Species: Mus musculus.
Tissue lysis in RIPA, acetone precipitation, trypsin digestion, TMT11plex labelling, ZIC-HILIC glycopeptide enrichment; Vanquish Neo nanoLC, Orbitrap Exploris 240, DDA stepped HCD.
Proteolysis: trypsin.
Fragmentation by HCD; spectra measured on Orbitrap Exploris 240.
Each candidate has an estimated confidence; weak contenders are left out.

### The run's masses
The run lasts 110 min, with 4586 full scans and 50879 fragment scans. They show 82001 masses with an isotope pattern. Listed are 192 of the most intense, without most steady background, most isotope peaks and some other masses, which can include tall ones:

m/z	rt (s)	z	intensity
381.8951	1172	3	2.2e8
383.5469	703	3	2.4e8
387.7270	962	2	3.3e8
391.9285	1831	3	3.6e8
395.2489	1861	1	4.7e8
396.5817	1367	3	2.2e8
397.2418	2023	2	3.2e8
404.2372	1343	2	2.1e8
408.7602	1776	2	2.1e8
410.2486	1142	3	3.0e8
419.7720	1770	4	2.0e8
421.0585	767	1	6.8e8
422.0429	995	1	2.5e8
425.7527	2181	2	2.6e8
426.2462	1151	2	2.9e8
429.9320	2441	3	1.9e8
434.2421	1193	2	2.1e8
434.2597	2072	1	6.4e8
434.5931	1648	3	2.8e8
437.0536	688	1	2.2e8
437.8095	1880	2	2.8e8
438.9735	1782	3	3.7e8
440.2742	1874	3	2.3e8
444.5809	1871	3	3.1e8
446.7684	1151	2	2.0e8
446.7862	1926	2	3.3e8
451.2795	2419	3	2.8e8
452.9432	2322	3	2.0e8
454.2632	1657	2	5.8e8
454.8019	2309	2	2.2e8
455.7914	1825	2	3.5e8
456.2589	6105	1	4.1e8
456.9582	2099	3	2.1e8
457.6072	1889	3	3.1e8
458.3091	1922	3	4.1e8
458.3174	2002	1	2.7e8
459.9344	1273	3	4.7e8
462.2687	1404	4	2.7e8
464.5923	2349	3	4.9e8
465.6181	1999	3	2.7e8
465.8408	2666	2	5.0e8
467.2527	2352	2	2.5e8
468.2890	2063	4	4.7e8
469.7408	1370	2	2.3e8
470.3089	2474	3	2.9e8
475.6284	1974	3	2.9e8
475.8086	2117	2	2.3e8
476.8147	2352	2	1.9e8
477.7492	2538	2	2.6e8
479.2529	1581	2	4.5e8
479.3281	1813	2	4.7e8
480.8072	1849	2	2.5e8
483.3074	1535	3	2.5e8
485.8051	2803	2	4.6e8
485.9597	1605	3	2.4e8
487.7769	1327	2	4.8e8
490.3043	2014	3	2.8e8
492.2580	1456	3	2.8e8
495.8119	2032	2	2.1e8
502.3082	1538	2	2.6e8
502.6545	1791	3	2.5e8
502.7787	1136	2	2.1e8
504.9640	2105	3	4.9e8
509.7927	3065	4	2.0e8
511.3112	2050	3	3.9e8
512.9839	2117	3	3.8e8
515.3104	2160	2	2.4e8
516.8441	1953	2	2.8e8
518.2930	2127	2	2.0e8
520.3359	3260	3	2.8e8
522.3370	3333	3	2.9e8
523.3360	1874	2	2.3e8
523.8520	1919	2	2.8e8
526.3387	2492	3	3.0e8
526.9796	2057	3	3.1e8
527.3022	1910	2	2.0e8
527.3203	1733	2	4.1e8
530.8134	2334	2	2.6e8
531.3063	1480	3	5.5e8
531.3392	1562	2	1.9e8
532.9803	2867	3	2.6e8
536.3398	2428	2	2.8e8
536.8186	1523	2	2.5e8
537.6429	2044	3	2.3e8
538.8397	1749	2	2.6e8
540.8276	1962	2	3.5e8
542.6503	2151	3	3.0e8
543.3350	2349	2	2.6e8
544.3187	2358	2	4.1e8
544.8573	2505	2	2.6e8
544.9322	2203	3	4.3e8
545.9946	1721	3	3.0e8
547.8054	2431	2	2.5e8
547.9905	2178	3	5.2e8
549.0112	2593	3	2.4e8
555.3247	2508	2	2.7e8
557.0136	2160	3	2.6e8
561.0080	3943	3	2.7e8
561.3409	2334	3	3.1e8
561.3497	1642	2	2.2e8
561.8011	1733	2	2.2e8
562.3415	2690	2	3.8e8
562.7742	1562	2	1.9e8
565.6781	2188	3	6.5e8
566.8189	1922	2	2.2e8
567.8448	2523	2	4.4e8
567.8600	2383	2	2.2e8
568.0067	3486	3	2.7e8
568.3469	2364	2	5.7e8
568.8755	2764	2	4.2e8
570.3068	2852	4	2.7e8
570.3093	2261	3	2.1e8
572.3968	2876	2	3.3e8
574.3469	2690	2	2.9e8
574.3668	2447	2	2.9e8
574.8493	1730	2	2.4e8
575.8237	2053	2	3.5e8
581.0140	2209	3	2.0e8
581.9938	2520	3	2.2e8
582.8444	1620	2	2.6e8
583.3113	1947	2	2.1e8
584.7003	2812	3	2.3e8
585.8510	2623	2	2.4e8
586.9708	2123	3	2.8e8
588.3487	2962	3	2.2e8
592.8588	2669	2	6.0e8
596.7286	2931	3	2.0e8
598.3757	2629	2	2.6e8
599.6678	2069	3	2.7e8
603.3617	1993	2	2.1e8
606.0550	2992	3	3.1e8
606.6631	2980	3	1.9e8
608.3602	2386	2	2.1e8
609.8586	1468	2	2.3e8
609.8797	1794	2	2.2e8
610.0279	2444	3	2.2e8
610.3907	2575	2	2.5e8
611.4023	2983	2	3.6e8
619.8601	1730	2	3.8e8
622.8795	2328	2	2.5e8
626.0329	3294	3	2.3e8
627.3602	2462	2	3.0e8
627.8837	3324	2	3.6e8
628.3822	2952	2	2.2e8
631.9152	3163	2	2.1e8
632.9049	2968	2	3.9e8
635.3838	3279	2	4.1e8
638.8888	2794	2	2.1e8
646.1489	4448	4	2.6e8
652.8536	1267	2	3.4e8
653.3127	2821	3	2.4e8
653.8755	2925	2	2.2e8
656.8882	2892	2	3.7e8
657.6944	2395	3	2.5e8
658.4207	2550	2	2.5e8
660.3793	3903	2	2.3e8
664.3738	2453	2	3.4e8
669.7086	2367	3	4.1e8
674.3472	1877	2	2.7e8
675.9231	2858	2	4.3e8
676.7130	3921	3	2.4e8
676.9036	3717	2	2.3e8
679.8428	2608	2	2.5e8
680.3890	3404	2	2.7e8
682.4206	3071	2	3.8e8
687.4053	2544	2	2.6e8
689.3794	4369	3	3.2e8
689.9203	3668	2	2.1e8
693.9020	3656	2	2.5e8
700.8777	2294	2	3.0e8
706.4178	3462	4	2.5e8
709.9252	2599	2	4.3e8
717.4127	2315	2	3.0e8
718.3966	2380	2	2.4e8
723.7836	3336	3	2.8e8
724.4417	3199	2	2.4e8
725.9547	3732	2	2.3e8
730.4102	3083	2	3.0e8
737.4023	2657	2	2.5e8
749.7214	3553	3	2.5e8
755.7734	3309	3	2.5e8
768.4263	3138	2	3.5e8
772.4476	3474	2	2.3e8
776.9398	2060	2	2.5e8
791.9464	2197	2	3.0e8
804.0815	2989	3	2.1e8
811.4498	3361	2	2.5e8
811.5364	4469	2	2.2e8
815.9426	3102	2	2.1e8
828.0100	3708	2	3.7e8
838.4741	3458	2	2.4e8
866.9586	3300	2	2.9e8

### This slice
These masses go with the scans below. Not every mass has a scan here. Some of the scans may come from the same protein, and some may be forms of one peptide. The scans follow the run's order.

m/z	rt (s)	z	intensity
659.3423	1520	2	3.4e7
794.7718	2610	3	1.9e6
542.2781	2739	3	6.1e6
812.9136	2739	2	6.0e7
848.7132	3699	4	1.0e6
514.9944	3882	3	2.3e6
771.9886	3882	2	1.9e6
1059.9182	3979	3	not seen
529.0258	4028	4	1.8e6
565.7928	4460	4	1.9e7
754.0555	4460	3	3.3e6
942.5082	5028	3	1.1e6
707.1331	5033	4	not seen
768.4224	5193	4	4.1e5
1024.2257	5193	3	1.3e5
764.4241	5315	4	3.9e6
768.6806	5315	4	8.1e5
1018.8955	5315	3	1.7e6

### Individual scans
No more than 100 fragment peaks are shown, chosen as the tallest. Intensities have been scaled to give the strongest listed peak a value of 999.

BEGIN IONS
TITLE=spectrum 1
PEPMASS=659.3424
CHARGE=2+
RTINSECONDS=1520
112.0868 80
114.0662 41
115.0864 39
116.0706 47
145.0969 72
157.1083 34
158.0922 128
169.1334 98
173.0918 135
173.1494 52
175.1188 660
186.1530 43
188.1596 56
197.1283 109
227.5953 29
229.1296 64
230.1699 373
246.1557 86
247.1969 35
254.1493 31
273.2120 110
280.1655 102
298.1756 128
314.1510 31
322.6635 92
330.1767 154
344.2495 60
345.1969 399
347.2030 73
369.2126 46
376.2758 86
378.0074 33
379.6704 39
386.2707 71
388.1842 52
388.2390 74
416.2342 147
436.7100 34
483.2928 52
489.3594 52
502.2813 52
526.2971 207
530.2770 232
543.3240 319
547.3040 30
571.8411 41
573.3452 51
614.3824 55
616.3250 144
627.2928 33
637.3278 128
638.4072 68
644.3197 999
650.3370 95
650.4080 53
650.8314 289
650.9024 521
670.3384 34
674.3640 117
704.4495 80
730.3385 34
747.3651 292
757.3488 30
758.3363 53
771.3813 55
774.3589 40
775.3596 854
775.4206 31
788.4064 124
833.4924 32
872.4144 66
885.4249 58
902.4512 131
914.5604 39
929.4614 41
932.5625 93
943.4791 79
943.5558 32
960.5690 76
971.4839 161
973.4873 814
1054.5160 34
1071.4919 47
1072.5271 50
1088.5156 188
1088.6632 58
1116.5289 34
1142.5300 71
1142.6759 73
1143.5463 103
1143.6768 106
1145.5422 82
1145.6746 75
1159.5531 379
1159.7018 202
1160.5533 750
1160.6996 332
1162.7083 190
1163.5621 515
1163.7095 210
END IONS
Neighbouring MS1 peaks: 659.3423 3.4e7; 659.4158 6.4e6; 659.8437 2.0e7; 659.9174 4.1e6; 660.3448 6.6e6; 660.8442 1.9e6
First choice: (+229.16)-DANNMPVTAR
Match confidence: 99%
Source protein: a variant or close relative of Peroxiredoxin-6 (Prdx6, O08709)
Peaks accounted for:
112.0868: R-NH3 immonium
145.0969: internal TA-CO
157.1083: y1-H2O
158.0922: y1-NH3
169.1334: internal PV-CO
173.0918: internal TA
175.1188: y1
197.1283: internal PV
229.1296: y2-NH3
230.1699: cleaved tag
246.1557: y2
280.1655: internal PVT-H2O
298.1756: internal PVT
330.1767: y3-NH3
345.1969: b1
347.2030: y3
369.2126: internal PVTA
388.2390: a2
416.2342: b2
502.2813: a3
526.2971: y5-NH3
530.2770: b3
543.3240: y5
616.3250: a4
627.2928: b4-NH3
644.3197: b4
650.3370: prec-H2O++
650.8314: prec-NH3++
674.3640: y6
747.3651: a5
757.3488: b5-H2O
758.3363: b5-NH3
771.3813: y7-NH3
775.3596: b5
788.4064: y7
872.4144: b6
885.4249: y8-NH3
902.4512: y8
971.4839: b7
973.4873: y9
1054.5160: b8-H2O
1072.5271: b8
Likely also present: (+229.16)-RVESQLK(+229.16) (2+), giving y1 376.2758, y2 489.3594, b3 614.3824, y4 704.4495, y5 833.4924, y6 932.5625

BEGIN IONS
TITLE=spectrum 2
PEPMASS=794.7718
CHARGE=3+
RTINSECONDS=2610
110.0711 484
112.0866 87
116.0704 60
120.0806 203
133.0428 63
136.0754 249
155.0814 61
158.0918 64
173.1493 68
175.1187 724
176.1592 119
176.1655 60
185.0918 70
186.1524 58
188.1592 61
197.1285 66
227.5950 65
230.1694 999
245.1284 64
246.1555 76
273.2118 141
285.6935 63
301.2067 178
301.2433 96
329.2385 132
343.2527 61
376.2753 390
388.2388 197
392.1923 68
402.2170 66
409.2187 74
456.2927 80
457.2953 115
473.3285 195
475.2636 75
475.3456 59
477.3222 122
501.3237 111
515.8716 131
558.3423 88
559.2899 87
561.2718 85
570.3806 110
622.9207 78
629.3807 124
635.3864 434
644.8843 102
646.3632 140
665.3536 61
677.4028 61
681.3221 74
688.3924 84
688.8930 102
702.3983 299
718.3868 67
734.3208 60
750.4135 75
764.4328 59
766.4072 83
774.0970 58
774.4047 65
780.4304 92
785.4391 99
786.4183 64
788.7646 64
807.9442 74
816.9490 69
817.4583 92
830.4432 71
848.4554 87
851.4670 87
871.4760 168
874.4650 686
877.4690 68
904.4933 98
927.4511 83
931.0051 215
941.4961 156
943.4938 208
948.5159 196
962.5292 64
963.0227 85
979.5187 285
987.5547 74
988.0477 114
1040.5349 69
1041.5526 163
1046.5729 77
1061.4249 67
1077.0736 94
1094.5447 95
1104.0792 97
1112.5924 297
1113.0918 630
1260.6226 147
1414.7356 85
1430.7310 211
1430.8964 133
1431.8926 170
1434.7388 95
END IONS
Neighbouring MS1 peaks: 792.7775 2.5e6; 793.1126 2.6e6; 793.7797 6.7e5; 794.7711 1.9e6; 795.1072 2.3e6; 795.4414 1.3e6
First choice: (+229.16)-ASIGATSNK(+229.16)DTQDILYAR
Match confidence: 99%
Source protein: Citramalyl-CoA lyase, mitochondrial (Clybl, Q8R4N0)
Peaks accounted for:
112.0866: R-NH3 immonium
136.0754: Y immonium
158.0918: y1-NH3
175.1187: y1
230.1694: cleaved tag
246.1555: y2
273.2118: a1
301.2067: b1
388.2388: b2
392.1923: y3-NH3
409.2187: y3
473.3285: a3
501.3237: b3
558.3423: b4
629.3807: b5
635.3864: y5
644.8843: b9++
702.3983: b10++
750.4135: y6
788.7646: prec-H2O+++
807.9442: b12-H2O++
816.9490: b12++
817.4583: b7
874.4650: b13++
877.4690: y13++
931.0051: b14++
941.4961: y15++
979.5187: y8
987.5547: b15++
988.0477: b15++ iso1
1041.5526: y17++
1094.5447: y9

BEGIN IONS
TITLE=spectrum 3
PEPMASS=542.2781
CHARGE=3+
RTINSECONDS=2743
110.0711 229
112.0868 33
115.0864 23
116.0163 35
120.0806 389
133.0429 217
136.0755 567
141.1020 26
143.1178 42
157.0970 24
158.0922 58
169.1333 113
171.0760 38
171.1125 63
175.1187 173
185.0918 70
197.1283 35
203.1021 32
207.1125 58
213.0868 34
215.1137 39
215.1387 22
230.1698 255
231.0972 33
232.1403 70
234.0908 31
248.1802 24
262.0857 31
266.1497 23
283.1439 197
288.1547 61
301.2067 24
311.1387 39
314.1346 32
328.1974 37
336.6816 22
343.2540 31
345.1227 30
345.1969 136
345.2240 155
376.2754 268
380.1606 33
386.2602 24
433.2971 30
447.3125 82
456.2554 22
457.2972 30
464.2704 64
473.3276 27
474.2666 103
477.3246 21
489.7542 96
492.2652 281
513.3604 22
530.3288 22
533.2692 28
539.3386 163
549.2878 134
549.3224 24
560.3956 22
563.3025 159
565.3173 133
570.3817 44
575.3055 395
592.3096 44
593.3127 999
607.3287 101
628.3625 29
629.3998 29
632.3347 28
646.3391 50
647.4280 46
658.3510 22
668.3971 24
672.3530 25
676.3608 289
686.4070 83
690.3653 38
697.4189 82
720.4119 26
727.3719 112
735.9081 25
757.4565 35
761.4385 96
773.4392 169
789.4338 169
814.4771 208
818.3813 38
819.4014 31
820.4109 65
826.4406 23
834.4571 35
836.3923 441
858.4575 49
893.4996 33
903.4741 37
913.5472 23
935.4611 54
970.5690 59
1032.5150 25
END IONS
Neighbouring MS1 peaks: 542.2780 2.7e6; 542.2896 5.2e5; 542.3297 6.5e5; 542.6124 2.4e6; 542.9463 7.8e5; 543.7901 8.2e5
First choice: (+229.16)-DFTPVC(+57.02)TTELGR
Match confidence: 99%
Source protein: Peroxiredoxin-6 (Prdx6, O08709)
Peaks accounted for:
112.0868: R-NH3 immonium
120.0806: F immonium
133.0429: C(cam) immonium
143.1178: internal LG-CO
158.0922: y1-NH3
169.1333: internal PV-CO
171.1125: internal LG
175.1187: y1
185.0918: internal TT-H2O
197.1283: internal PV
203.1021: internal TT
213.0868: internal TE-H2O
215.1137: y2-NH3
230.1698: cleaved tag
231.0972: internal TE
232.1403: y2
234.0908: internal C(+57.02)T-CO
262.0857: internal C(+57.02)T
328.1974: y3-NH3
345.1969: b1
345.2240: y3
456.2554: y4-H2O
464.2704: a2
474.2666: y4
492.2652: b2
565.3173: a3
593.3127: b3
658.3510: y6-H2O
672.3530: b4-H2O
676.3608: y6
690.3653: b4
761.4385: a5
789.4338: b5
818.3813: y7-H2O
836.3923: y7
935.4611: y8
1032.5150: y9

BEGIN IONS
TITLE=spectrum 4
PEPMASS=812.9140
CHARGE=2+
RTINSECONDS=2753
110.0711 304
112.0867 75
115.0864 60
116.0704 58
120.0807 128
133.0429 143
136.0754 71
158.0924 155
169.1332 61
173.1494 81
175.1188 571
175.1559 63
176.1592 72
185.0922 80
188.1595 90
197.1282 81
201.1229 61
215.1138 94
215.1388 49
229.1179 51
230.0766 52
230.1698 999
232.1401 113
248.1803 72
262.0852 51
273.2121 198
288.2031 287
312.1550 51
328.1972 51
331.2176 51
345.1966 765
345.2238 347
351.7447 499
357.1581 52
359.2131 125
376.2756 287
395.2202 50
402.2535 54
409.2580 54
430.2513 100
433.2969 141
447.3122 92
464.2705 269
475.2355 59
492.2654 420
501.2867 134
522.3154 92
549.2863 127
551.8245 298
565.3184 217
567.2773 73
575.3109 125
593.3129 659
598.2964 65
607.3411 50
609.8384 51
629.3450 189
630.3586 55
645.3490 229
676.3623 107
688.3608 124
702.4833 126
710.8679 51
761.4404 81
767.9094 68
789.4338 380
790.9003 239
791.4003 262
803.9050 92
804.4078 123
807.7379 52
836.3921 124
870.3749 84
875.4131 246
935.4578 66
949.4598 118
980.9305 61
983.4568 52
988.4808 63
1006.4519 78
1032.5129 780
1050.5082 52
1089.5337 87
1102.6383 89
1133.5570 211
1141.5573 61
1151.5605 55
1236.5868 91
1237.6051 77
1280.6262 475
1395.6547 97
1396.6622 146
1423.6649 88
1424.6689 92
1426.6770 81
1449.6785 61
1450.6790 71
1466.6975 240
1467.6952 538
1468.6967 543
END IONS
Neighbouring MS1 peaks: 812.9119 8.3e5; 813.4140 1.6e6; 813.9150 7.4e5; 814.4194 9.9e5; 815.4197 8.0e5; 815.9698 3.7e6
Same neutral mass as scan 3, at another charge and at about the same time. Recurring here: that scan's b5, y1, y2, y3, y6, y7, y8 and y9.
First choice: (+229.16)-DFTPVC(+57.02)TTELGR
Match confidence: 99%
Source protein: Peroxiredoxin-6 (Prdx6, O08709)
Peaks accounted for:
112.0867: R-NH3 immonium
120.0807: F immonium
133.0429: C(cam) immonium
158.0924: y1-NH3
175.1188: y1
215.1138: y2-NH3
230.1698: cleaved tag
232.1401: y2
328.1972: y3-NH3
345.1966: b1
345.2238: y3
357.1581: internal PVC(+57.02)
464.2705: a2
492.2654: b2
565.3184: a3
575.3109: y5
593.3129: b3
676.3623: y6
761.4404: a5
789.4338: b5
803.9050: prec-H2O++
804.4078: prec-H2O++ iso1
836.3921: y7
935.4578: y8
949.4598: b6
1032.5129: y9
1050.5082: b7
1133.5570: y10
1151.5605: b8

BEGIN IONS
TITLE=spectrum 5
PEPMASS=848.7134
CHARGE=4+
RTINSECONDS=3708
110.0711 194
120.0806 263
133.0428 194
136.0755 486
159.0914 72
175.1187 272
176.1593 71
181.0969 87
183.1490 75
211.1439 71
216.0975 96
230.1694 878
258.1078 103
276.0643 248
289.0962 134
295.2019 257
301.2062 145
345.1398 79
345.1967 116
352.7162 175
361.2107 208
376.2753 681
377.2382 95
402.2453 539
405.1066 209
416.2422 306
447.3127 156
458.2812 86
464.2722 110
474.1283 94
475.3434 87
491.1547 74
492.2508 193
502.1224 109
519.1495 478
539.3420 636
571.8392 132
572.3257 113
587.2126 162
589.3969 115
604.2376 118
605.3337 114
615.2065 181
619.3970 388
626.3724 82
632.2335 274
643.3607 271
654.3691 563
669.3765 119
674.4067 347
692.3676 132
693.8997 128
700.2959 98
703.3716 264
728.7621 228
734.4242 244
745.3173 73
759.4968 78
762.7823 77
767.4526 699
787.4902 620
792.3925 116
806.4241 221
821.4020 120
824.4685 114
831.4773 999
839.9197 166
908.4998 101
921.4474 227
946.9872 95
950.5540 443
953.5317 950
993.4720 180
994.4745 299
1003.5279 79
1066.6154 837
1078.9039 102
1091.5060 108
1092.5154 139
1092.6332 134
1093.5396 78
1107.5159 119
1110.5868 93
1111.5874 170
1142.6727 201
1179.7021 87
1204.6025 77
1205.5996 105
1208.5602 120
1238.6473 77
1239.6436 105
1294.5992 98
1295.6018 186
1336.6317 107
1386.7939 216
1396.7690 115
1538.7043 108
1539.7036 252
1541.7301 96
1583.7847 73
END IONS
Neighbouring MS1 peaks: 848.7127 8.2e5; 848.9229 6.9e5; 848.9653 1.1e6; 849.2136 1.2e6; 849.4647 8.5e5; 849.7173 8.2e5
First choice: (+229.16)-DINAYN(+0.98)GETPTEK(+229.16)LPFPIIDDK(+229.16)GR
Match confidence: 99%
Source protein: Peroxiredoxin-6 (Prdx6, O08709)
Peaks accounted for:
120.0806: F immonium
136.0755: Y immonium
175.1187: y1
230.1694: cleaved tag
295.2019: y3++
345.1967: b1
352.7162: y4++
458.2812: b2
571.8392: y8++
572.3257: b3
589.3969: y3
643.3607: b4
693.8997: y10++
728.7621: y15+++
806.4241: b5
824.4685: y18+++
921.4474: b6
946.9872: b13++
1003.5279: b14++
1092.6332: y15++
1107.5159: b8
1142.6727: y8
1208.5602: b9
1386.7939: y10

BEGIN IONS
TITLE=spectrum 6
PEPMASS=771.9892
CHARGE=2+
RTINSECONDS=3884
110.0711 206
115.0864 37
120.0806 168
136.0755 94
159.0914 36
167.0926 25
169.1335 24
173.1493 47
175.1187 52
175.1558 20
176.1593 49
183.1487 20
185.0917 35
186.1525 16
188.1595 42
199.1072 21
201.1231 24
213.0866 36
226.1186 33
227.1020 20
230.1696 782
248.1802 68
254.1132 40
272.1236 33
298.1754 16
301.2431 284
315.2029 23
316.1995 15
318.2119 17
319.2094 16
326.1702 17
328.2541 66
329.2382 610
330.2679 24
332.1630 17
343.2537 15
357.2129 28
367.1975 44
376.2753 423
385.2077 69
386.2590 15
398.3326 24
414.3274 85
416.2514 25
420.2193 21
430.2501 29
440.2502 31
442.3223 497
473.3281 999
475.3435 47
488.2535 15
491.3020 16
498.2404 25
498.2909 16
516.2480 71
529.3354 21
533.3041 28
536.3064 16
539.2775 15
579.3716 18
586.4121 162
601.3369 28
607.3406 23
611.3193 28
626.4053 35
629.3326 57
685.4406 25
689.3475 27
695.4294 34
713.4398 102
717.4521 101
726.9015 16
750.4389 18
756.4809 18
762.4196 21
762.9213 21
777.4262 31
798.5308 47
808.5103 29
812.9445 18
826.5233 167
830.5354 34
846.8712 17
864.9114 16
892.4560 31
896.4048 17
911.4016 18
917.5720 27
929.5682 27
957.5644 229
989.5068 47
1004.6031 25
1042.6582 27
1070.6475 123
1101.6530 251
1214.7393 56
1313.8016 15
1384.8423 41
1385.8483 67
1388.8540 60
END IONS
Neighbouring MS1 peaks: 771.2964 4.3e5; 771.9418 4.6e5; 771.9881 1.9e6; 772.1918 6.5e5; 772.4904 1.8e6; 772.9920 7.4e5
First choice: (+229.16)-VLPSSLMLPK(+229.16)
Match confidence: 99%
Source protein: Citramalyl-CoA lyase, mitochondrial (Clybl, Q8R4N0)
Peaks accounted for:
185.0917: internal PS
201.1231: internal SL
230.1696: cleaved tag
254.1132: internal PSS-H2O
272.1236: internal PSS
298.1754: internal LPS
301.2431: a1
329.2382: b1
332.1630: internal SLM
376.2753: y1
385.2077: internal LPSS
414.3274: a2
442.3223: b2
473.3281: y2
516.2480: internal PSSLM
586.4121: y3
626.4053: b4
629.3326: internal PSSLML
685.4406: a5
695.4294: b5-H2O
713.4398: b5
717.4521: y4
798.5308: a6
808.5103: b6-H2O
826.5233: b6
830.5354: y5
917.5720: y6
929.5682: a7
957.5644: b7
1004.6031: y7
1042.6582: a8
1070.6475: b8
1101.6530: y8
1214.7393: y9

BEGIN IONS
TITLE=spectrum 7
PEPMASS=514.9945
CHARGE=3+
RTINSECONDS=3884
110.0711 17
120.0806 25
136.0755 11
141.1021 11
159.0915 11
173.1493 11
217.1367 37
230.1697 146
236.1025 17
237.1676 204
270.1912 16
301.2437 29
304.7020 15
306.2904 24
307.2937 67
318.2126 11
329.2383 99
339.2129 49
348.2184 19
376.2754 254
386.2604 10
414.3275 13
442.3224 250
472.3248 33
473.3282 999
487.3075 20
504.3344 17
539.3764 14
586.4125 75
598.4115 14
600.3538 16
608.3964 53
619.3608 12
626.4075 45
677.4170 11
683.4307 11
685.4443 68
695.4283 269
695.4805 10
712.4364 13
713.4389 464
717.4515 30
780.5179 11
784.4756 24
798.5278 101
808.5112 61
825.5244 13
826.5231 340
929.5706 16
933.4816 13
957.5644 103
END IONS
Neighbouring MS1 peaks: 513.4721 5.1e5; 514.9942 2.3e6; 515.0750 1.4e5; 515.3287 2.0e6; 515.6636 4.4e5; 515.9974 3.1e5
The same neutral mass as scan 6, in a different charge state and at about the same time. The peaks in common include that scan's b4, b5, b6, b7, y1, y2, y3 and y4.
First choice: (+229.16)-VLPSSLMLPK(+229.16)
Match confidence: 99%
Source protein: Citramalyl-CoA lyase, mitochondrial (Clybl, Q8R4N0)
Peaks accounted for:
230.1697: cleaved tag
237.1676: y2++
301.2437: a1
329.2383: b1
376.2754: y1
414.3275: a2
442.3224: b2
473.3282: y2
539.3764: b3
586.4125: y3
598.4115: a4
608.3964: b4-H2O
626.4075: b4
685.4443: a5
695.4283: b5-H2O
713.4389: b5
717.4515: y4
798.5278: a6
808.5112: b6-H2O
826.5231: b6
929.5706: a7
957.5644: b7

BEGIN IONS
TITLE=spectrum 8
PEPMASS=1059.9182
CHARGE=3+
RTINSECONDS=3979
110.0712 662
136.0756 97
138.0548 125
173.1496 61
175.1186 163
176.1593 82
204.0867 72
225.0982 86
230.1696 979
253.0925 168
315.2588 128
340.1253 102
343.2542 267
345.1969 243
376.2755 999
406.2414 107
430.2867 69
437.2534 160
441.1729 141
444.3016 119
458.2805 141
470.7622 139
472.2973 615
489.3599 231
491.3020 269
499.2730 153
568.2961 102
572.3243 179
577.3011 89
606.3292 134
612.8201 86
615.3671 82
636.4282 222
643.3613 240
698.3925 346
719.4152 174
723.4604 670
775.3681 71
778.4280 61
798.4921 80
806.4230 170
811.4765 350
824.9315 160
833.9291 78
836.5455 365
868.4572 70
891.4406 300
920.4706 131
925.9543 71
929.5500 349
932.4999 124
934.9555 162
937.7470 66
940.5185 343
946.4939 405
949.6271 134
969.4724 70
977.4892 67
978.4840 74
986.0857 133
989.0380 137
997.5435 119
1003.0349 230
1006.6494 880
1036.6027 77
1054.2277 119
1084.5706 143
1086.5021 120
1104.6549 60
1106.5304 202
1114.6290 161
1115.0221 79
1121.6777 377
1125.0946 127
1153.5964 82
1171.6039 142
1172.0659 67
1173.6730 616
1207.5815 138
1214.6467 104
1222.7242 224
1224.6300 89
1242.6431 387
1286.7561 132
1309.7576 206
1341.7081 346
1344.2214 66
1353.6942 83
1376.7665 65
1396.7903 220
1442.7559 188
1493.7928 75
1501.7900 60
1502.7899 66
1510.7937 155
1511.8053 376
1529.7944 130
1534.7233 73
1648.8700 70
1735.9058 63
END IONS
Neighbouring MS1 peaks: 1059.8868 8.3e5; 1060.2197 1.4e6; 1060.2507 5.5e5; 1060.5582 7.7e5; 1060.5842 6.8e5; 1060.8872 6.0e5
Compared with scan 5, the neutral mass is about 214.09 Da lighter. The peaks in common include that scan's b1, b2, b3, b4 and b5.
First choice: (+229.16)-DINAYNGETPTEK(+229.16)LPFPIIDDK(+229.16)
Match confidence: 99%
Source protein: Peroxiredoxin-6 (Prdx6, O08709)
Peaks accounted for:
136.0756: Y immonium
230.1696: cleaved tag
345.1969: b1
376.2755: y1
430.2867: a2
458.2805: b2
491.3020: y2
572.3243: b3
606.3292: y3
615.3671: a4
643.3613: b4
719.4152: y4
778.4280: a5
798.4921: internal PTEK(+229.16)L
806.4230: b5
920.4706: b6
929.5500: y6
946.4939: b13++
977.4892: b7
978.4840: b7 iso1
986.0857: y13++
1003.0349: b14++
1036.6027: y14++
1106.5304: b8
1125.0946: b16++
1173.6730: y8
1207.5815: b9
1286.7561: y9
1344.2214: b20++
1534.7233: b12

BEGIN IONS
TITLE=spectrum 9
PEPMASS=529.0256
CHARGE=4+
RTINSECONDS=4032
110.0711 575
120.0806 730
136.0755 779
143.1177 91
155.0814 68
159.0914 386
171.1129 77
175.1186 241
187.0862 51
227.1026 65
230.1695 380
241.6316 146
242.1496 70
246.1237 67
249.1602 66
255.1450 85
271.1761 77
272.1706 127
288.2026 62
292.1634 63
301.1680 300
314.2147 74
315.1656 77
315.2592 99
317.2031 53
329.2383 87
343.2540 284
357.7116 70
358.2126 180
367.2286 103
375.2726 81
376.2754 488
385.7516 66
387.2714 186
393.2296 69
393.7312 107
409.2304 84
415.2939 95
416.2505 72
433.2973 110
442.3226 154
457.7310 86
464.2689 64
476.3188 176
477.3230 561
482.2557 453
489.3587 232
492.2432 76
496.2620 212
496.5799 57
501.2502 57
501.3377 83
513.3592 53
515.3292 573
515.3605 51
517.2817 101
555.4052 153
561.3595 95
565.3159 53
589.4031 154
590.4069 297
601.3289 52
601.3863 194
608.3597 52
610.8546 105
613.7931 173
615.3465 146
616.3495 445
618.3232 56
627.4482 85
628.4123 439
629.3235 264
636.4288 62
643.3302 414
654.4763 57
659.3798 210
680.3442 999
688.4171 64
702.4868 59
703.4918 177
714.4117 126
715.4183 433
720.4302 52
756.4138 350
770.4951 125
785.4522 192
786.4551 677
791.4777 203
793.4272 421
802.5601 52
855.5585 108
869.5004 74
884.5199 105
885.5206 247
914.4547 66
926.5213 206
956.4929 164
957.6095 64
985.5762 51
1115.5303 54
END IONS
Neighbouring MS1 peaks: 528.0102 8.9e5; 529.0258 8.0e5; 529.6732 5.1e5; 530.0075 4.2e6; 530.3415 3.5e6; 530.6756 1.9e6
First choice: (+229.16)-HDFLGDSWGILFSHPR
Match confidence: 99%
Source protein: Peroxiredoxin-6 (Prdx6, O08709)
Peaks accounted for:
110.0711: H immonium
120.0806: F immonium
159.0914: W immonium
175.1186: y1
230.1695: cleaved tag
241.6316: b2++
255.1450: y2-NH3
272.1706: y2
315.1656: b3++
367.2286: b1
409.2304: y3
457.7310: b6++
482.2557: b2
492.2432: b7-H2O++
496.2620: y4
501.2502: b7++
601.3289: a3
613.7931: b9-H2O++
629.3235: b3
643.3302: y5
756.4138: y6
869.5004: y7
914.4547: b6
926.5213: y8

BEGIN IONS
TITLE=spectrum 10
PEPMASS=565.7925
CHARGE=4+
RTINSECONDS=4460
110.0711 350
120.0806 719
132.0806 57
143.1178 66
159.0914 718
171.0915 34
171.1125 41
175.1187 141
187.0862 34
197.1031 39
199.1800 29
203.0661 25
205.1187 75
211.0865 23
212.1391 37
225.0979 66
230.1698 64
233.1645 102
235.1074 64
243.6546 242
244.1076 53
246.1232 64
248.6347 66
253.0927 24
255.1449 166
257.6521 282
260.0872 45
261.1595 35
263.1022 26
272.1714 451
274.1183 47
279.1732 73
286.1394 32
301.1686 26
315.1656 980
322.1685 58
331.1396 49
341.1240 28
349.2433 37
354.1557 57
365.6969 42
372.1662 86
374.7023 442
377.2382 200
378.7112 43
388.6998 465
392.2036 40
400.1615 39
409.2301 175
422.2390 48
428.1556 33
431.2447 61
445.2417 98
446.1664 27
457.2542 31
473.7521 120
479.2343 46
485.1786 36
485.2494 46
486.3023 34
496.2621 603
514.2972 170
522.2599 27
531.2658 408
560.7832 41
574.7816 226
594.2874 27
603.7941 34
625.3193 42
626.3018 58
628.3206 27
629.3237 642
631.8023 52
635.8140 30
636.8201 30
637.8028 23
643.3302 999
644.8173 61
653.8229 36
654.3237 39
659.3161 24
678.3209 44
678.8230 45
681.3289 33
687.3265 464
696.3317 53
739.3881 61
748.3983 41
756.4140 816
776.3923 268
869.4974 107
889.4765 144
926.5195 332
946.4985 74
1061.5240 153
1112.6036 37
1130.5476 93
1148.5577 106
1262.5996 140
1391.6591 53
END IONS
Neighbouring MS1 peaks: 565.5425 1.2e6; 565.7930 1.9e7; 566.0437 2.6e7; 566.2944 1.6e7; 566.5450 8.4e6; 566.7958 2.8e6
Against scan 9, this peptide measures about 147.07 Da heavier. Shared peaks include that scan's y1, y2, y3, y4, y5, y6, y7 and y8. Moved by the same mass, divided by the ion's charge: that scan's b1 to 514.2972 (b2 here), b2 to 629.3237 (b3 here), b2++ to 315.1656 (b3++ here), b3 to 776.3923 (b4 here), b3++ to 388.6998 (b4++ here).
First choice: (+229.16)-FHDFLGDSWGILFSHPR
Match confidence: 99%
Source protein: Peroxiredoxin-6 (Prdx6, O08709)
Peaks accounted for:
110.0711: H immonium
120.0806: F immonium
143.1178: internal LG-CO
159.0914: W immonium
171.1125: internal LG
175.1187: y1
197.1031: internal SH-CO
203.0661: internal DS
205.1187: y3++
225.0979: internal SH
230.1698: cleaved tag
233.1645: internal FL-CO
235.1074: internal FS
244.1076: internal WG
246.1232: internal SW-CO
248.6347: y4++
253.0927: internal HD
255.1449: y2-NH3
257.6521: b2++
260.0872: internal GDS
261.1595: internal FL
263.1022: internal DF
272.1714: y2
274.1183: internal SW
286.1394: internal LGD
315.1656: b3++
322.1685: y5++
331.1396: internal SWG
349.2433: a1
354.1557: internal FSH-H2O
372.1662: internal FSH
377.2382: b1
378.7112: y6++
388.6998: b4++
392.2036: y3-NH3
400.1615: internal HDF
409.2301: y3
445.2417: b5++
446.1664: internal GDSW
473.7521: b6++
479.2343: y4-NH3
485.2494: internal LFSH
486.3023: a2
496.2621: y4
514.2972: b2
522.2599: b7-H2O++
531.2658: b7++
574.7816: b8++
625.3193: y5-H2O
626.3018: y5-NH3
629.3237: b3
643.3302: y5
687.3265: b10-H2O++
696.3317: b10++
739.3881: y6-NH3
748.3983: a4
756.4140: y6
776.3923: b4
869.4974: y7
889.4765: b5
926.5195: y8
946.4985: b6
1061.5240: b7
1112.6036: y9
1130.5476: b8-H2O
1148.5577: b8
1391.6591: b10

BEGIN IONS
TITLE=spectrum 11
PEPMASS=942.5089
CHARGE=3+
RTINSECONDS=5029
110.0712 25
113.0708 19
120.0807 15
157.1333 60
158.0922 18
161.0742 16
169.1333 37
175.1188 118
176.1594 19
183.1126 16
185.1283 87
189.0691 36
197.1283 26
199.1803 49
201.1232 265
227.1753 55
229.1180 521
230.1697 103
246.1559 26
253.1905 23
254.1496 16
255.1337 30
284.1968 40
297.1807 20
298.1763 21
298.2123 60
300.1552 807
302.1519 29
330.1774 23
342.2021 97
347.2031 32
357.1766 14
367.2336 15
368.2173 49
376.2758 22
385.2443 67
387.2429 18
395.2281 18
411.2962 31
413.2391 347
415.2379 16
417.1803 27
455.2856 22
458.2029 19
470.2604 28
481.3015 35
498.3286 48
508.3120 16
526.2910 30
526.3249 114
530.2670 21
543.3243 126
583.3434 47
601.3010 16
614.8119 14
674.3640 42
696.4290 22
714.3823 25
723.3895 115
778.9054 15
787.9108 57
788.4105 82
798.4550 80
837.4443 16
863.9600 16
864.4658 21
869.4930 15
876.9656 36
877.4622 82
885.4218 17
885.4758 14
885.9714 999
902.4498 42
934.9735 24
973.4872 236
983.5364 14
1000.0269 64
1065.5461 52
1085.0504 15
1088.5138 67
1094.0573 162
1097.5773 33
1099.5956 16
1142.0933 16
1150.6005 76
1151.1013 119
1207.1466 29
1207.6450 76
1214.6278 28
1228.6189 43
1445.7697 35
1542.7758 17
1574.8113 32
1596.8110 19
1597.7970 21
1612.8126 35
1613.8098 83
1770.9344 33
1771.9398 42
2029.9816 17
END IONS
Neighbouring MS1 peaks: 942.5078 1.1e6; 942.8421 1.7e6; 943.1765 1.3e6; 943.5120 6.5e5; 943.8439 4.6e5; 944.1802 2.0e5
Relative to scan 1, this peptide measures about 1507.83 Da heavier. The peaks in common include that scan's y1, y2, y3, y5, y6, y7, y8 and y9.
First choice: DLAILLGMLDPVEK(+229.16)DANNMPVTAR
Match confidence: 99%
Source protein: a variant or close relative of Peroxiredoxin-6 (Prdx6, O08709)
Peaks accounted for:
157.1333: internal LA-CO
158.0922: y1-NH3
161.0742: internal GM-CO
169.1333: internal PV-CO
175.1188: y1
185.1283: internal LA
189.0691: internal GM
197.1283: internal PV
199.1803: internal IL-CO
201.1232: a2
227.1753: internal IL
229.1180: b2
230.1697: cleaved tag
246.1559: y2
284.1968: internal LLG
298.1763: internal PVT
298.2123: internal LAI
300.1552: b3
302.1519: internal LGM
330.1774: y3-NH3
347.2031: y3
385.2443: a4
395.2281: b4-H2O
411.2962: internal LAIL
413.2391: b4
415.2379: internal LLGM
417.1803: internal GMLD
498.3286: a5
508.3120: b5-H2O
526.3249: b5
543.3243: y5
674.3640: y6
696.4290: b7
714.3823: y11-H2O++
723.3895: y11++
778.9054: y12-H2O++
787.9108: y12++
788.4105: y7
798.4550: internal PVEK(+229.16)D
837.4443: y13++
869.4930: internal PVEK(+229.16)DA
876.9656: y14-H2O++
877.4622: y14-NH3++
885.4218: y8-NH3
885.9714: y14++
902.4498: y8
934.9735: y15-NH3++
973.4872: y9
1000.0269: y16++
1065.5461: y17++
1085.0504: y18-H2O++
1088.5138: y10
1094.0573: y18++
1142.0933: b19++
1150.6005: y19++
1151.1013: y19++ iso1
1207.1466: y20++
1207.6450: y20++ iso1
1445.7697: y11
1574.8113: y12
1770.9344: y14
1771.9398: y14 iso1

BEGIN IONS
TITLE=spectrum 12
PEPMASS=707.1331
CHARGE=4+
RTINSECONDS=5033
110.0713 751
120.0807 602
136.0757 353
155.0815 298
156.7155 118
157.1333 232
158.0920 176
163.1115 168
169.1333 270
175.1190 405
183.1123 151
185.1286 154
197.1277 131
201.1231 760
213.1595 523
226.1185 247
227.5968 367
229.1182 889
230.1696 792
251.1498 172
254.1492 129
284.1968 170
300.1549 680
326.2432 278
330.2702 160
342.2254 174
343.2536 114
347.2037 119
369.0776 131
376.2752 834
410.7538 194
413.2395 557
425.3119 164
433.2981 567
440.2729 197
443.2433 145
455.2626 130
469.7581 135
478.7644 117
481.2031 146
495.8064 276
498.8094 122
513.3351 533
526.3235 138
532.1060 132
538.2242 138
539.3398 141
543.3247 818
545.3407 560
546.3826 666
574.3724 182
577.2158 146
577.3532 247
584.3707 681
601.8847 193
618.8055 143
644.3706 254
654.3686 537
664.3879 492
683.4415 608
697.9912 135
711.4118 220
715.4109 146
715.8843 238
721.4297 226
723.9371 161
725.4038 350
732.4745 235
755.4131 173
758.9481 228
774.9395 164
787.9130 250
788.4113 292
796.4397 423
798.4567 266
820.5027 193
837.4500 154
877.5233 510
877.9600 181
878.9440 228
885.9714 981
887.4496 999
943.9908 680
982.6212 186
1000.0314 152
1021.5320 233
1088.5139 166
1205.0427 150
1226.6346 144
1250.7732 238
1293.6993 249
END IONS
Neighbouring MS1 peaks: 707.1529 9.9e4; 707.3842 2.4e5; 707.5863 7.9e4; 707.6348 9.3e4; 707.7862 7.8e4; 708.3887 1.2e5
The same neutral mass as scan 11, in a different charge state and at about the same time. Recurring here: that scan's y3, y5, y7, y10, y12++, y13++, y14++ and y16++.
First choice: DLAILLGMLDPVEK(+229.16)DANNMPVTAR
Match confidence: 99%
Source protein: a variant or close relative of Peroxiredoxin-6 (Prdx6, O08709)
Peaks accounted for:
158.0920: y1-NH3
175.1190: y1
201.1231: a2
229.1182: b2
230.1696: cleaved tag
284.1968: internal LLG
300.1549: b3
347.2037: y3
413.2395: b4
526.3235: b5
543.3247: y5
787.9130: y12++
788.4113: y7
798.4567: internal PVEK(+229.16)D
837.4500: y13++
885.9714: y14++
1000.0314: y16++
1088.5139: y10

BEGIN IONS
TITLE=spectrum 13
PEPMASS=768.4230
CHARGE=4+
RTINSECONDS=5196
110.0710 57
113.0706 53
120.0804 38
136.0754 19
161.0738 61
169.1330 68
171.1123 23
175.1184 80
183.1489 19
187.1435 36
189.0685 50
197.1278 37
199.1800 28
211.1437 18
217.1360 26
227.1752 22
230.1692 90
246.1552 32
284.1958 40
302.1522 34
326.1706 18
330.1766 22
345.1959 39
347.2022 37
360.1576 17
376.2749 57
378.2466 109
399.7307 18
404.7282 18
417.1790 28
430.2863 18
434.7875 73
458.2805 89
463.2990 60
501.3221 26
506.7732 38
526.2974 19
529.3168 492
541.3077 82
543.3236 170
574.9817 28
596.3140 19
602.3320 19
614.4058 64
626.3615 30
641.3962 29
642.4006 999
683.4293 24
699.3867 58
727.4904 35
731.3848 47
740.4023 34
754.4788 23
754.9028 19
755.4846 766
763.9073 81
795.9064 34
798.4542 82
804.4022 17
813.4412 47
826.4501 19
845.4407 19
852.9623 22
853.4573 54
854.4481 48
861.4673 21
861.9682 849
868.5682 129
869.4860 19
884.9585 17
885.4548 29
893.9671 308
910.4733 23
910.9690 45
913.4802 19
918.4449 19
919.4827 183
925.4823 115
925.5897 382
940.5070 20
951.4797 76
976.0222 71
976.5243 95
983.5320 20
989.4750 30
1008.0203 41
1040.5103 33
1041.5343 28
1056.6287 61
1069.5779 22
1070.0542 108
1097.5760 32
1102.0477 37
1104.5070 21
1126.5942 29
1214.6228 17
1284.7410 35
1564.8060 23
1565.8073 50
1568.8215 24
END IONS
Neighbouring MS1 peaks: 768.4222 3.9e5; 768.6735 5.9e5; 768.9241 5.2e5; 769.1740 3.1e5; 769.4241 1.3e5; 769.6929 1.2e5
Relative to scan 11, this peptide measures about 245.16 Da heavier. Shared peaks include that scan's y1, y2, y3 and y5.
First choice: (+229.16)-DLAILLGMLDPVEK(+229.16)DANNM(+15.99)PVTAR
Match confidence: 99%
Source protein: a variant or close relative of Peroxiredoxin-6 (Prdx6, O08709)
Peaks accounted for:
161.0738: internal GM-CO
169.1330: internal PV-CO
171.1123: internal LG
175.1184: y1
189.0685: internal GM
197.1278: internal PV
199.1800: internal IL-CO
227.1752: internal IL
230.1692: cleaved tag
246.1552: y2
284.1958: internal LLG
302.1522: internal LGM
326.1706: internal LDP
330.1766: y3-NH3
345.1959: b1
347.2022: y3
360.1576: internal MLD
417.1790: internal GMLD
430.2863: a2
458.2805: b2
501.3221: a3
526.2974: y5-NH3
529.3168: b3
543.3236: y5
596.3140: y14+++
602.3320: internal EK(+229.16)D
614.4058: a4
626.3615: y6-CH4SO
642.4006: b4
683.4293: internal PVEK(+229.16)
699.3867: y11-CH4SO++
727.4904: a5
731.3848: y11++
740.4023: y7-CH4SO
755.4846: b5
763.9073: y12-CH4SO++
795.9064: y12++
798.4542: internal PVEK(+229.16)D
804.4022: y7
813.4412: y13-CH4SO++
845.4407: y13++
854.4481: y8-CH4SO
861.9682: y14-CH4SO++
868.5682: b6
869.4860: internal PVEK(+229.16)DA
884.9585: y14-H2O++
885.4548: y14-NH3++
893.9671: y14++
918.4449: y8
919.4827: y15-CH4SO++
925.4823: y9-CH4SO
925.5897: b7
951.4797: y15++
976.0222: y16-CH4SO++
976.5243: y16-CH4SO++ iso1
989.4750: y9
1008.0203: y16++
1040.5103: y10-CH4SO
1056.6287: b8
1070.0542: y18-CH4SO++
1102.0477: y18++
1104.5070: y10
1284.7410: b10

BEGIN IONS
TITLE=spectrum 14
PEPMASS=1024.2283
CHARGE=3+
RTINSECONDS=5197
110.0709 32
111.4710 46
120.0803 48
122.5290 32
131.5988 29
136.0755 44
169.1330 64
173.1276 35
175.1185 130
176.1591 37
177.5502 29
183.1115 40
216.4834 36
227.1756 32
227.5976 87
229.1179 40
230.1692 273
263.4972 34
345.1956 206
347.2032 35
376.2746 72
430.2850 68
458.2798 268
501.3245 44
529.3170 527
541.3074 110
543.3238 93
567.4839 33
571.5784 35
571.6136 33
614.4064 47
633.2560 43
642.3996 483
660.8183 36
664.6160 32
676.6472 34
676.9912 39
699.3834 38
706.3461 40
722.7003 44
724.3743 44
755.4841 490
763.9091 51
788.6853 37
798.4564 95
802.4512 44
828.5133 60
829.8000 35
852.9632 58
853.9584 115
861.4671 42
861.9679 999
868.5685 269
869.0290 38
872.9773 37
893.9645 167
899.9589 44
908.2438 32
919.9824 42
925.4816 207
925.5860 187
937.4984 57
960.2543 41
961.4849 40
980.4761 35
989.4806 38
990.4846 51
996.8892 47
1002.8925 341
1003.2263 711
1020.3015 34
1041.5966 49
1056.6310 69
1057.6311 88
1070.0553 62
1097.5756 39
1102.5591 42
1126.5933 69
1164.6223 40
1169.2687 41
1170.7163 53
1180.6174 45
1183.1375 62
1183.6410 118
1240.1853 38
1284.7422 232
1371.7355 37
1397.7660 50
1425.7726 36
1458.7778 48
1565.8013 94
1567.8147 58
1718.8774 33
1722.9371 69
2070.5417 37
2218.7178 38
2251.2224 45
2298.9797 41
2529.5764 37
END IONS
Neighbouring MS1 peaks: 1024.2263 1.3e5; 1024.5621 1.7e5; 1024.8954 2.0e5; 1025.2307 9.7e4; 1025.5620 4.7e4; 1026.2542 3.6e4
Same neutral mass as scan 13, at another charge and at about the same time. The peaks in common include that scan's b7, b8, b10, y1, y3, y5, y9 and y14++.
First choice: (+229.16)-DLAILLGMLDPVEK(+229.16)DANNM(+15.99)PVTAR
Match confidence: 99%
Source protein: a variant or close relative of Peroxiredoxin-6 (Prdx6, O08709)
Peaks accounted for:
175.1185: y1
230.1692: cleaved tag
345.1956: b1
347.2032: y3
430.2850: a2
458.2798: b2
501.3245: a3
529.3170: b3
543.3238: y5
614.4064: a4
642.3996: b4
755.4841: b5
798.4564: internal PVEK(+229.16)D
861.9679: y14-CH4SO++
868.5685: b6
893.9645: y14++
925.4816: y9-CH4SO
925.5860: b7
989.4806: y9
1002.8925: prec-CH4SO+++
1003.2263: prec-CH4SO+++ iso1
1041.5966: b15++
1056.6310: b8
1057.6311: b8 iso1
1284.7422: b10
1397.7660: y11-CH4SO
1722.9371: y14-CH4SO

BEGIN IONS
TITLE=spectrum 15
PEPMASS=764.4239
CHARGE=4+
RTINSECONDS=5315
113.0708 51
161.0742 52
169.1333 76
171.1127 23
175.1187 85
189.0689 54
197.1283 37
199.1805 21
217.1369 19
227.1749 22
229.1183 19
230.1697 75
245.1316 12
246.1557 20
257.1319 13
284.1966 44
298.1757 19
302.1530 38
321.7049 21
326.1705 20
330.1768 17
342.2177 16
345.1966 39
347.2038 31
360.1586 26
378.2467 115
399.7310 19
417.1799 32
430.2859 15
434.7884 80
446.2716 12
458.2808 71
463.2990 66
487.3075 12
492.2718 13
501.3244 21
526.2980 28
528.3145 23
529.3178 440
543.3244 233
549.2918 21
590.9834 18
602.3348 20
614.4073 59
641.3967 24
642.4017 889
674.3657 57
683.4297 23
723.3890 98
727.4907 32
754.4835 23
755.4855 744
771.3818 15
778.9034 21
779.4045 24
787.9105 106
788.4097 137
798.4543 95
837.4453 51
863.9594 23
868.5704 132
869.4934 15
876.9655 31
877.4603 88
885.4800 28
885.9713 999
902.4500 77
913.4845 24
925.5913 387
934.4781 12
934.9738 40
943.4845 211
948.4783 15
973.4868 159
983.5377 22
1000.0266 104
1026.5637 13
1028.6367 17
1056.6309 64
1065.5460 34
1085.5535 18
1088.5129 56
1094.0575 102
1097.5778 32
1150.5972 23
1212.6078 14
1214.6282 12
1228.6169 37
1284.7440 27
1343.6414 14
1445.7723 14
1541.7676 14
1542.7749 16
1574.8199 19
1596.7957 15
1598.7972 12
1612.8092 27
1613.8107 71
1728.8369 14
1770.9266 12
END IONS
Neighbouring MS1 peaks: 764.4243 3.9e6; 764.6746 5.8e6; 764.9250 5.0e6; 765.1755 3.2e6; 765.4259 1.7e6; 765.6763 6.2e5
Against scan 11, the neutral mass is about 229.16 Da heavier. Recurring here: scan 11's y12++, y13++, y14, y14++, y16++, y17++, y18++ and y19++. Moved by the same mass: scan 11's b2 to 458.2808, b3 to 529.3178, b4 to 642.4017, b5 to 755.4855, b7 to 925.5913.
First choice: (+229.16)-DLAILLGMLDPVEK(+229.16)DANNMPVTAR
Match confidence: 99%
Source protein: a variant or close relative of Peroxiredoxin-6 (Prdx6, O08709)
Peaks accounted for:
161.0742: internal GM-CO
169.1333: internal PV-CO
171.1127: internal LG
175.1187: y1
189.0689: internal GM
197.1283: internal PV
199.1805: internal IL-CO
217.1369: internal ML-CO
227.1749: internal IL
229.1183: internal LD
230.1697: cleaved tag
245.1316: internal ML
246.1557: y2
284.1966: internal LLG
298.1757: internal PVT
302.1530: internal LGM
326.1705: internal LDP
330.1768: y3-NH3
345.1966: b1
347.2038: y3
360.1586: internal MLD
417.1799: internal GMLD
430.2859: a2
446.2716: y4
458.2808: b2
487.3075: internal EK(+229.16)
501.3244: a3
526.2980: y5-NH3
529.3178: b3
543.3244: y5
590.9834: y14+++
602.3348: internal EK(+229.16)D
614.4073: a4
642.4017: b4
674.3657: y6
683.4297: internal PVEK(+229.16)
723.3890: y11++
727.4907: a5
755.4855: b5
771.3818: y7-NH3
778.9034: y12-H2O++
779.4045: y12-NH3++
787.9105: y12++
788.4097: y7
798.4543: internal PVEK(+229.16)D
837.4453: y13++
868.5704: b6
869.4934: internal PVEK(+229.16)DA
876.9655: y14-H2O++
877.4603: y14-NH3++
885.9713: y14++
902.4500: y8
925.5913: b7
934.4781: y15-H2O++
934.9738: y15-NH3++
943.4845: y15++
973.4868: y9
1000.0266: y16++
1028.6367: a8
1056.6309: b8
1065.5460: y17++
1085.5535: y18-NH3++
1088.5129: y10
1094.0575: y18++
1150.5972: y19++
1284.7440: b10
1445.7723: y11
1574.8199: y12
1770.9266: y14

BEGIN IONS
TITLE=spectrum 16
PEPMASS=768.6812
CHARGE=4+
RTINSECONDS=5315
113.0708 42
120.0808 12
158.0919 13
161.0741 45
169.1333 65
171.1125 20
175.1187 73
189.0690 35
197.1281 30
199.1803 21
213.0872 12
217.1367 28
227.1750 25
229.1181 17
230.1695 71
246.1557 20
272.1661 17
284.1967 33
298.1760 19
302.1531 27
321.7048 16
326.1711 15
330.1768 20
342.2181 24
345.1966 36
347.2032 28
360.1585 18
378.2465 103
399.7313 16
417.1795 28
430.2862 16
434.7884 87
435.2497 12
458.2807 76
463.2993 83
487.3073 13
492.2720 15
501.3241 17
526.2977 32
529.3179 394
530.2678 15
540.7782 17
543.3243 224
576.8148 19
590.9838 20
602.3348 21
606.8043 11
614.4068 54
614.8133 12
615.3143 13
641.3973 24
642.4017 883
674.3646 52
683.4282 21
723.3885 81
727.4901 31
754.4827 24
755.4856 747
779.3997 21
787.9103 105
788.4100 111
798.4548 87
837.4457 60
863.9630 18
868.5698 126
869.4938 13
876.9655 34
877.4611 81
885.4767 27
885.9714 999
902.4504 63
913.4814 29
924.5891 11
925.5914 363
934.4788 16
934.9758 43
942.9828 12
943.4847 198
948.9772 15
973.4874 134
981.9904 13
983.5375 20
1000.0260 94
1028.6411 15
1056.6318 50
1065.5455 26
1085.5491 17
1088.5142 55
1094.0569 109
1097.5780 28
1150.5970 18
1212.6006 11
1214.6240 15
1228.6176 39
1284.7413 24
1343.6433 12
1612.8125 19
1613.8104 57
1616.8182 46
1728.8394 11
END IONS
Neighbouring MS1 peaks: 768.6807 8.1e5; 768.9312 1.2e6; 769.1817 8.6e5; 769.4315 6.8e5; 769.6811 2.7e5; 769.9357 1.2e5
First choice: (+229.16)-DLAILLGM(+15.99)LDPVEK(+229.16)DANNMPVTAR isolated at M+1
Match confidence: 90%
Source protein: a variant or close relative of Peroxiredoxin-6 (Prdx6, O08709)
Peaks accounted for:
158.0919: y1-NH3
169.1333: internal PV-CO
171.1125: internal LG
175.1187: y1
197.1281: internal PV
199.1803: internal IL-CO
213.0872: internal DP
227.1750: internal IL
229.1181: internal LD
230.1695: cleaved tag
246.1557: y2
272.1661: y5++
284.1967: internal LLG
298.1760: internal PVT
326.1711: internal LDP
330.1768: y3-NH3
345.1966: b1
347.2032: y3
430.2862: a2
458.2807: b2
487.3073: internal EK(+229.16)
501.3241: a3
526.2977: y5-NH3
529.3179: b3
543.3243: y5
590.9838: y14+++
602.3348: internal EK(+229.16)D
614.4068: a4
642.4017: b4
674.3646: y6
683.4282: internal PVEK(+229.16)
723.3885: y11++
727.4901: a5
755.4856: b5
779.3997: y12-NH3++
787.9103: y12++
788.4100: y7
798.4548: internal PVEK(+229.16)D
837.4457: y13++
868.5698: b6
869.4938: internal PVEK(+229.16)DA
876.9655: y14-H2O++
877.4611: y14-NH3++
885.9714: y14++
902.4504: y8
925.5914: b7
934.4788: y15-H2O++
934.9758: y15-NH3++
943.4847: y15++
973.4874: y9
1000.0260: y16++
1088.5142: y10

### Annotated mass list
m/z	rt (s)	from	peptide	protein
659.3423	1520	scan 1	(+229.16)-DANNMPVTAR	a variant or close relative of Prdx6
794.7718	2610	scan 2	(+229.16)-ASIGATSNK(+229.16)DTQDILYAR	Clybl
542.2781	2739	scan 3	(+229.16)-DFTPVC(+57.02)TTELGR	Prdx6
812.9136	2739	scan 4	(+229.16)-DFTPVC(+57.02)TTELGR	Prdx6
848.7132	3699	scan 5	(+229.16)-DINAYN(+0.98)GETPTEK(+229.16)LPFPIIDDK(+229.16)GR	Prdx6
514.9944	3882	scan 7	(+229.16)-VLPSSLMLPK(+229.16)	Clybl
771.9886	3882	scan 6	(+229.16)-VLPSSLMLPK(+229.16)	Clybl
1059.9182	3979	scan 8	(+229.16)-DINAYNGETPTEK(+229.16)LPFPIIDDK(+229.16)	Prdx6
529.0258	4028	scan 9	(+229.16)-HDFLGDSWGILFSHPR	Prdx6
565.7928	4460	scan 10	(+229.16)-FHDFLGDSWGILFSHPR	Prdx6
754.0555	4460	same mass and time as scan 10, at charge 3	(+229.16)-FHDFLGDSWGILFSHPR	Prdx6
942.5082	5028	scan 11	DLAILLGMLDPVEK(+229.16)DANNMPVTAR	a variant or close relative of Prdx6
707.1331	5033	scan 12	DLAILLGMLDPVEK(+229.16)DANNMPVTAR	a variant or close relative of Prdx6
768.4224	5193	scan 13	(+229.16)-DLAILLGMLDPVEK(+229.16)DANNM(+15.99)PVTAR	a variant or close relative of Prdx6
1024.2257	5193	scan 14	(+229.16)-DLAILLGMLDPVEK(+229.16)DANNM(+15.99)PVTAR	a variant or close relative of Prdx6
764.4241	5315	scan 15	(+229.16)-DLAILLGMLDPVEK(+229.16)DANNMPVTAR	a variant or close relative of Prdx6
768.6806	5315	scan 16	(+229.16)-DLAILLGM(+15.99)LDPVEK(+229.16)DANNMPVTAR isolated at M+1	a variant or close relative of Prdx6
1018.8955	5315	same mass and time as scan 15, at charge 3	(+229.16)-DLAILLGMLDPVEK(+229.16)DANNMPVTAR	a variant or close relative of Prdx6

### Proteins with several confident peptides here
- Scans 1, 3, 4, 5, 8, 9, 10, 11, 12, 13, 14, 15 and 16: 7 peptides of Peroxiredoxin-6 (Prdx6, O08709) or of its close relatives.
- Scans 2, 6 and 7: 2 peptides of Citramalyl-CoA lyase, mitochondrial (Clybl, Q8R4N0). These scans cover residues 126-135 and 207-224 of its 338 residues.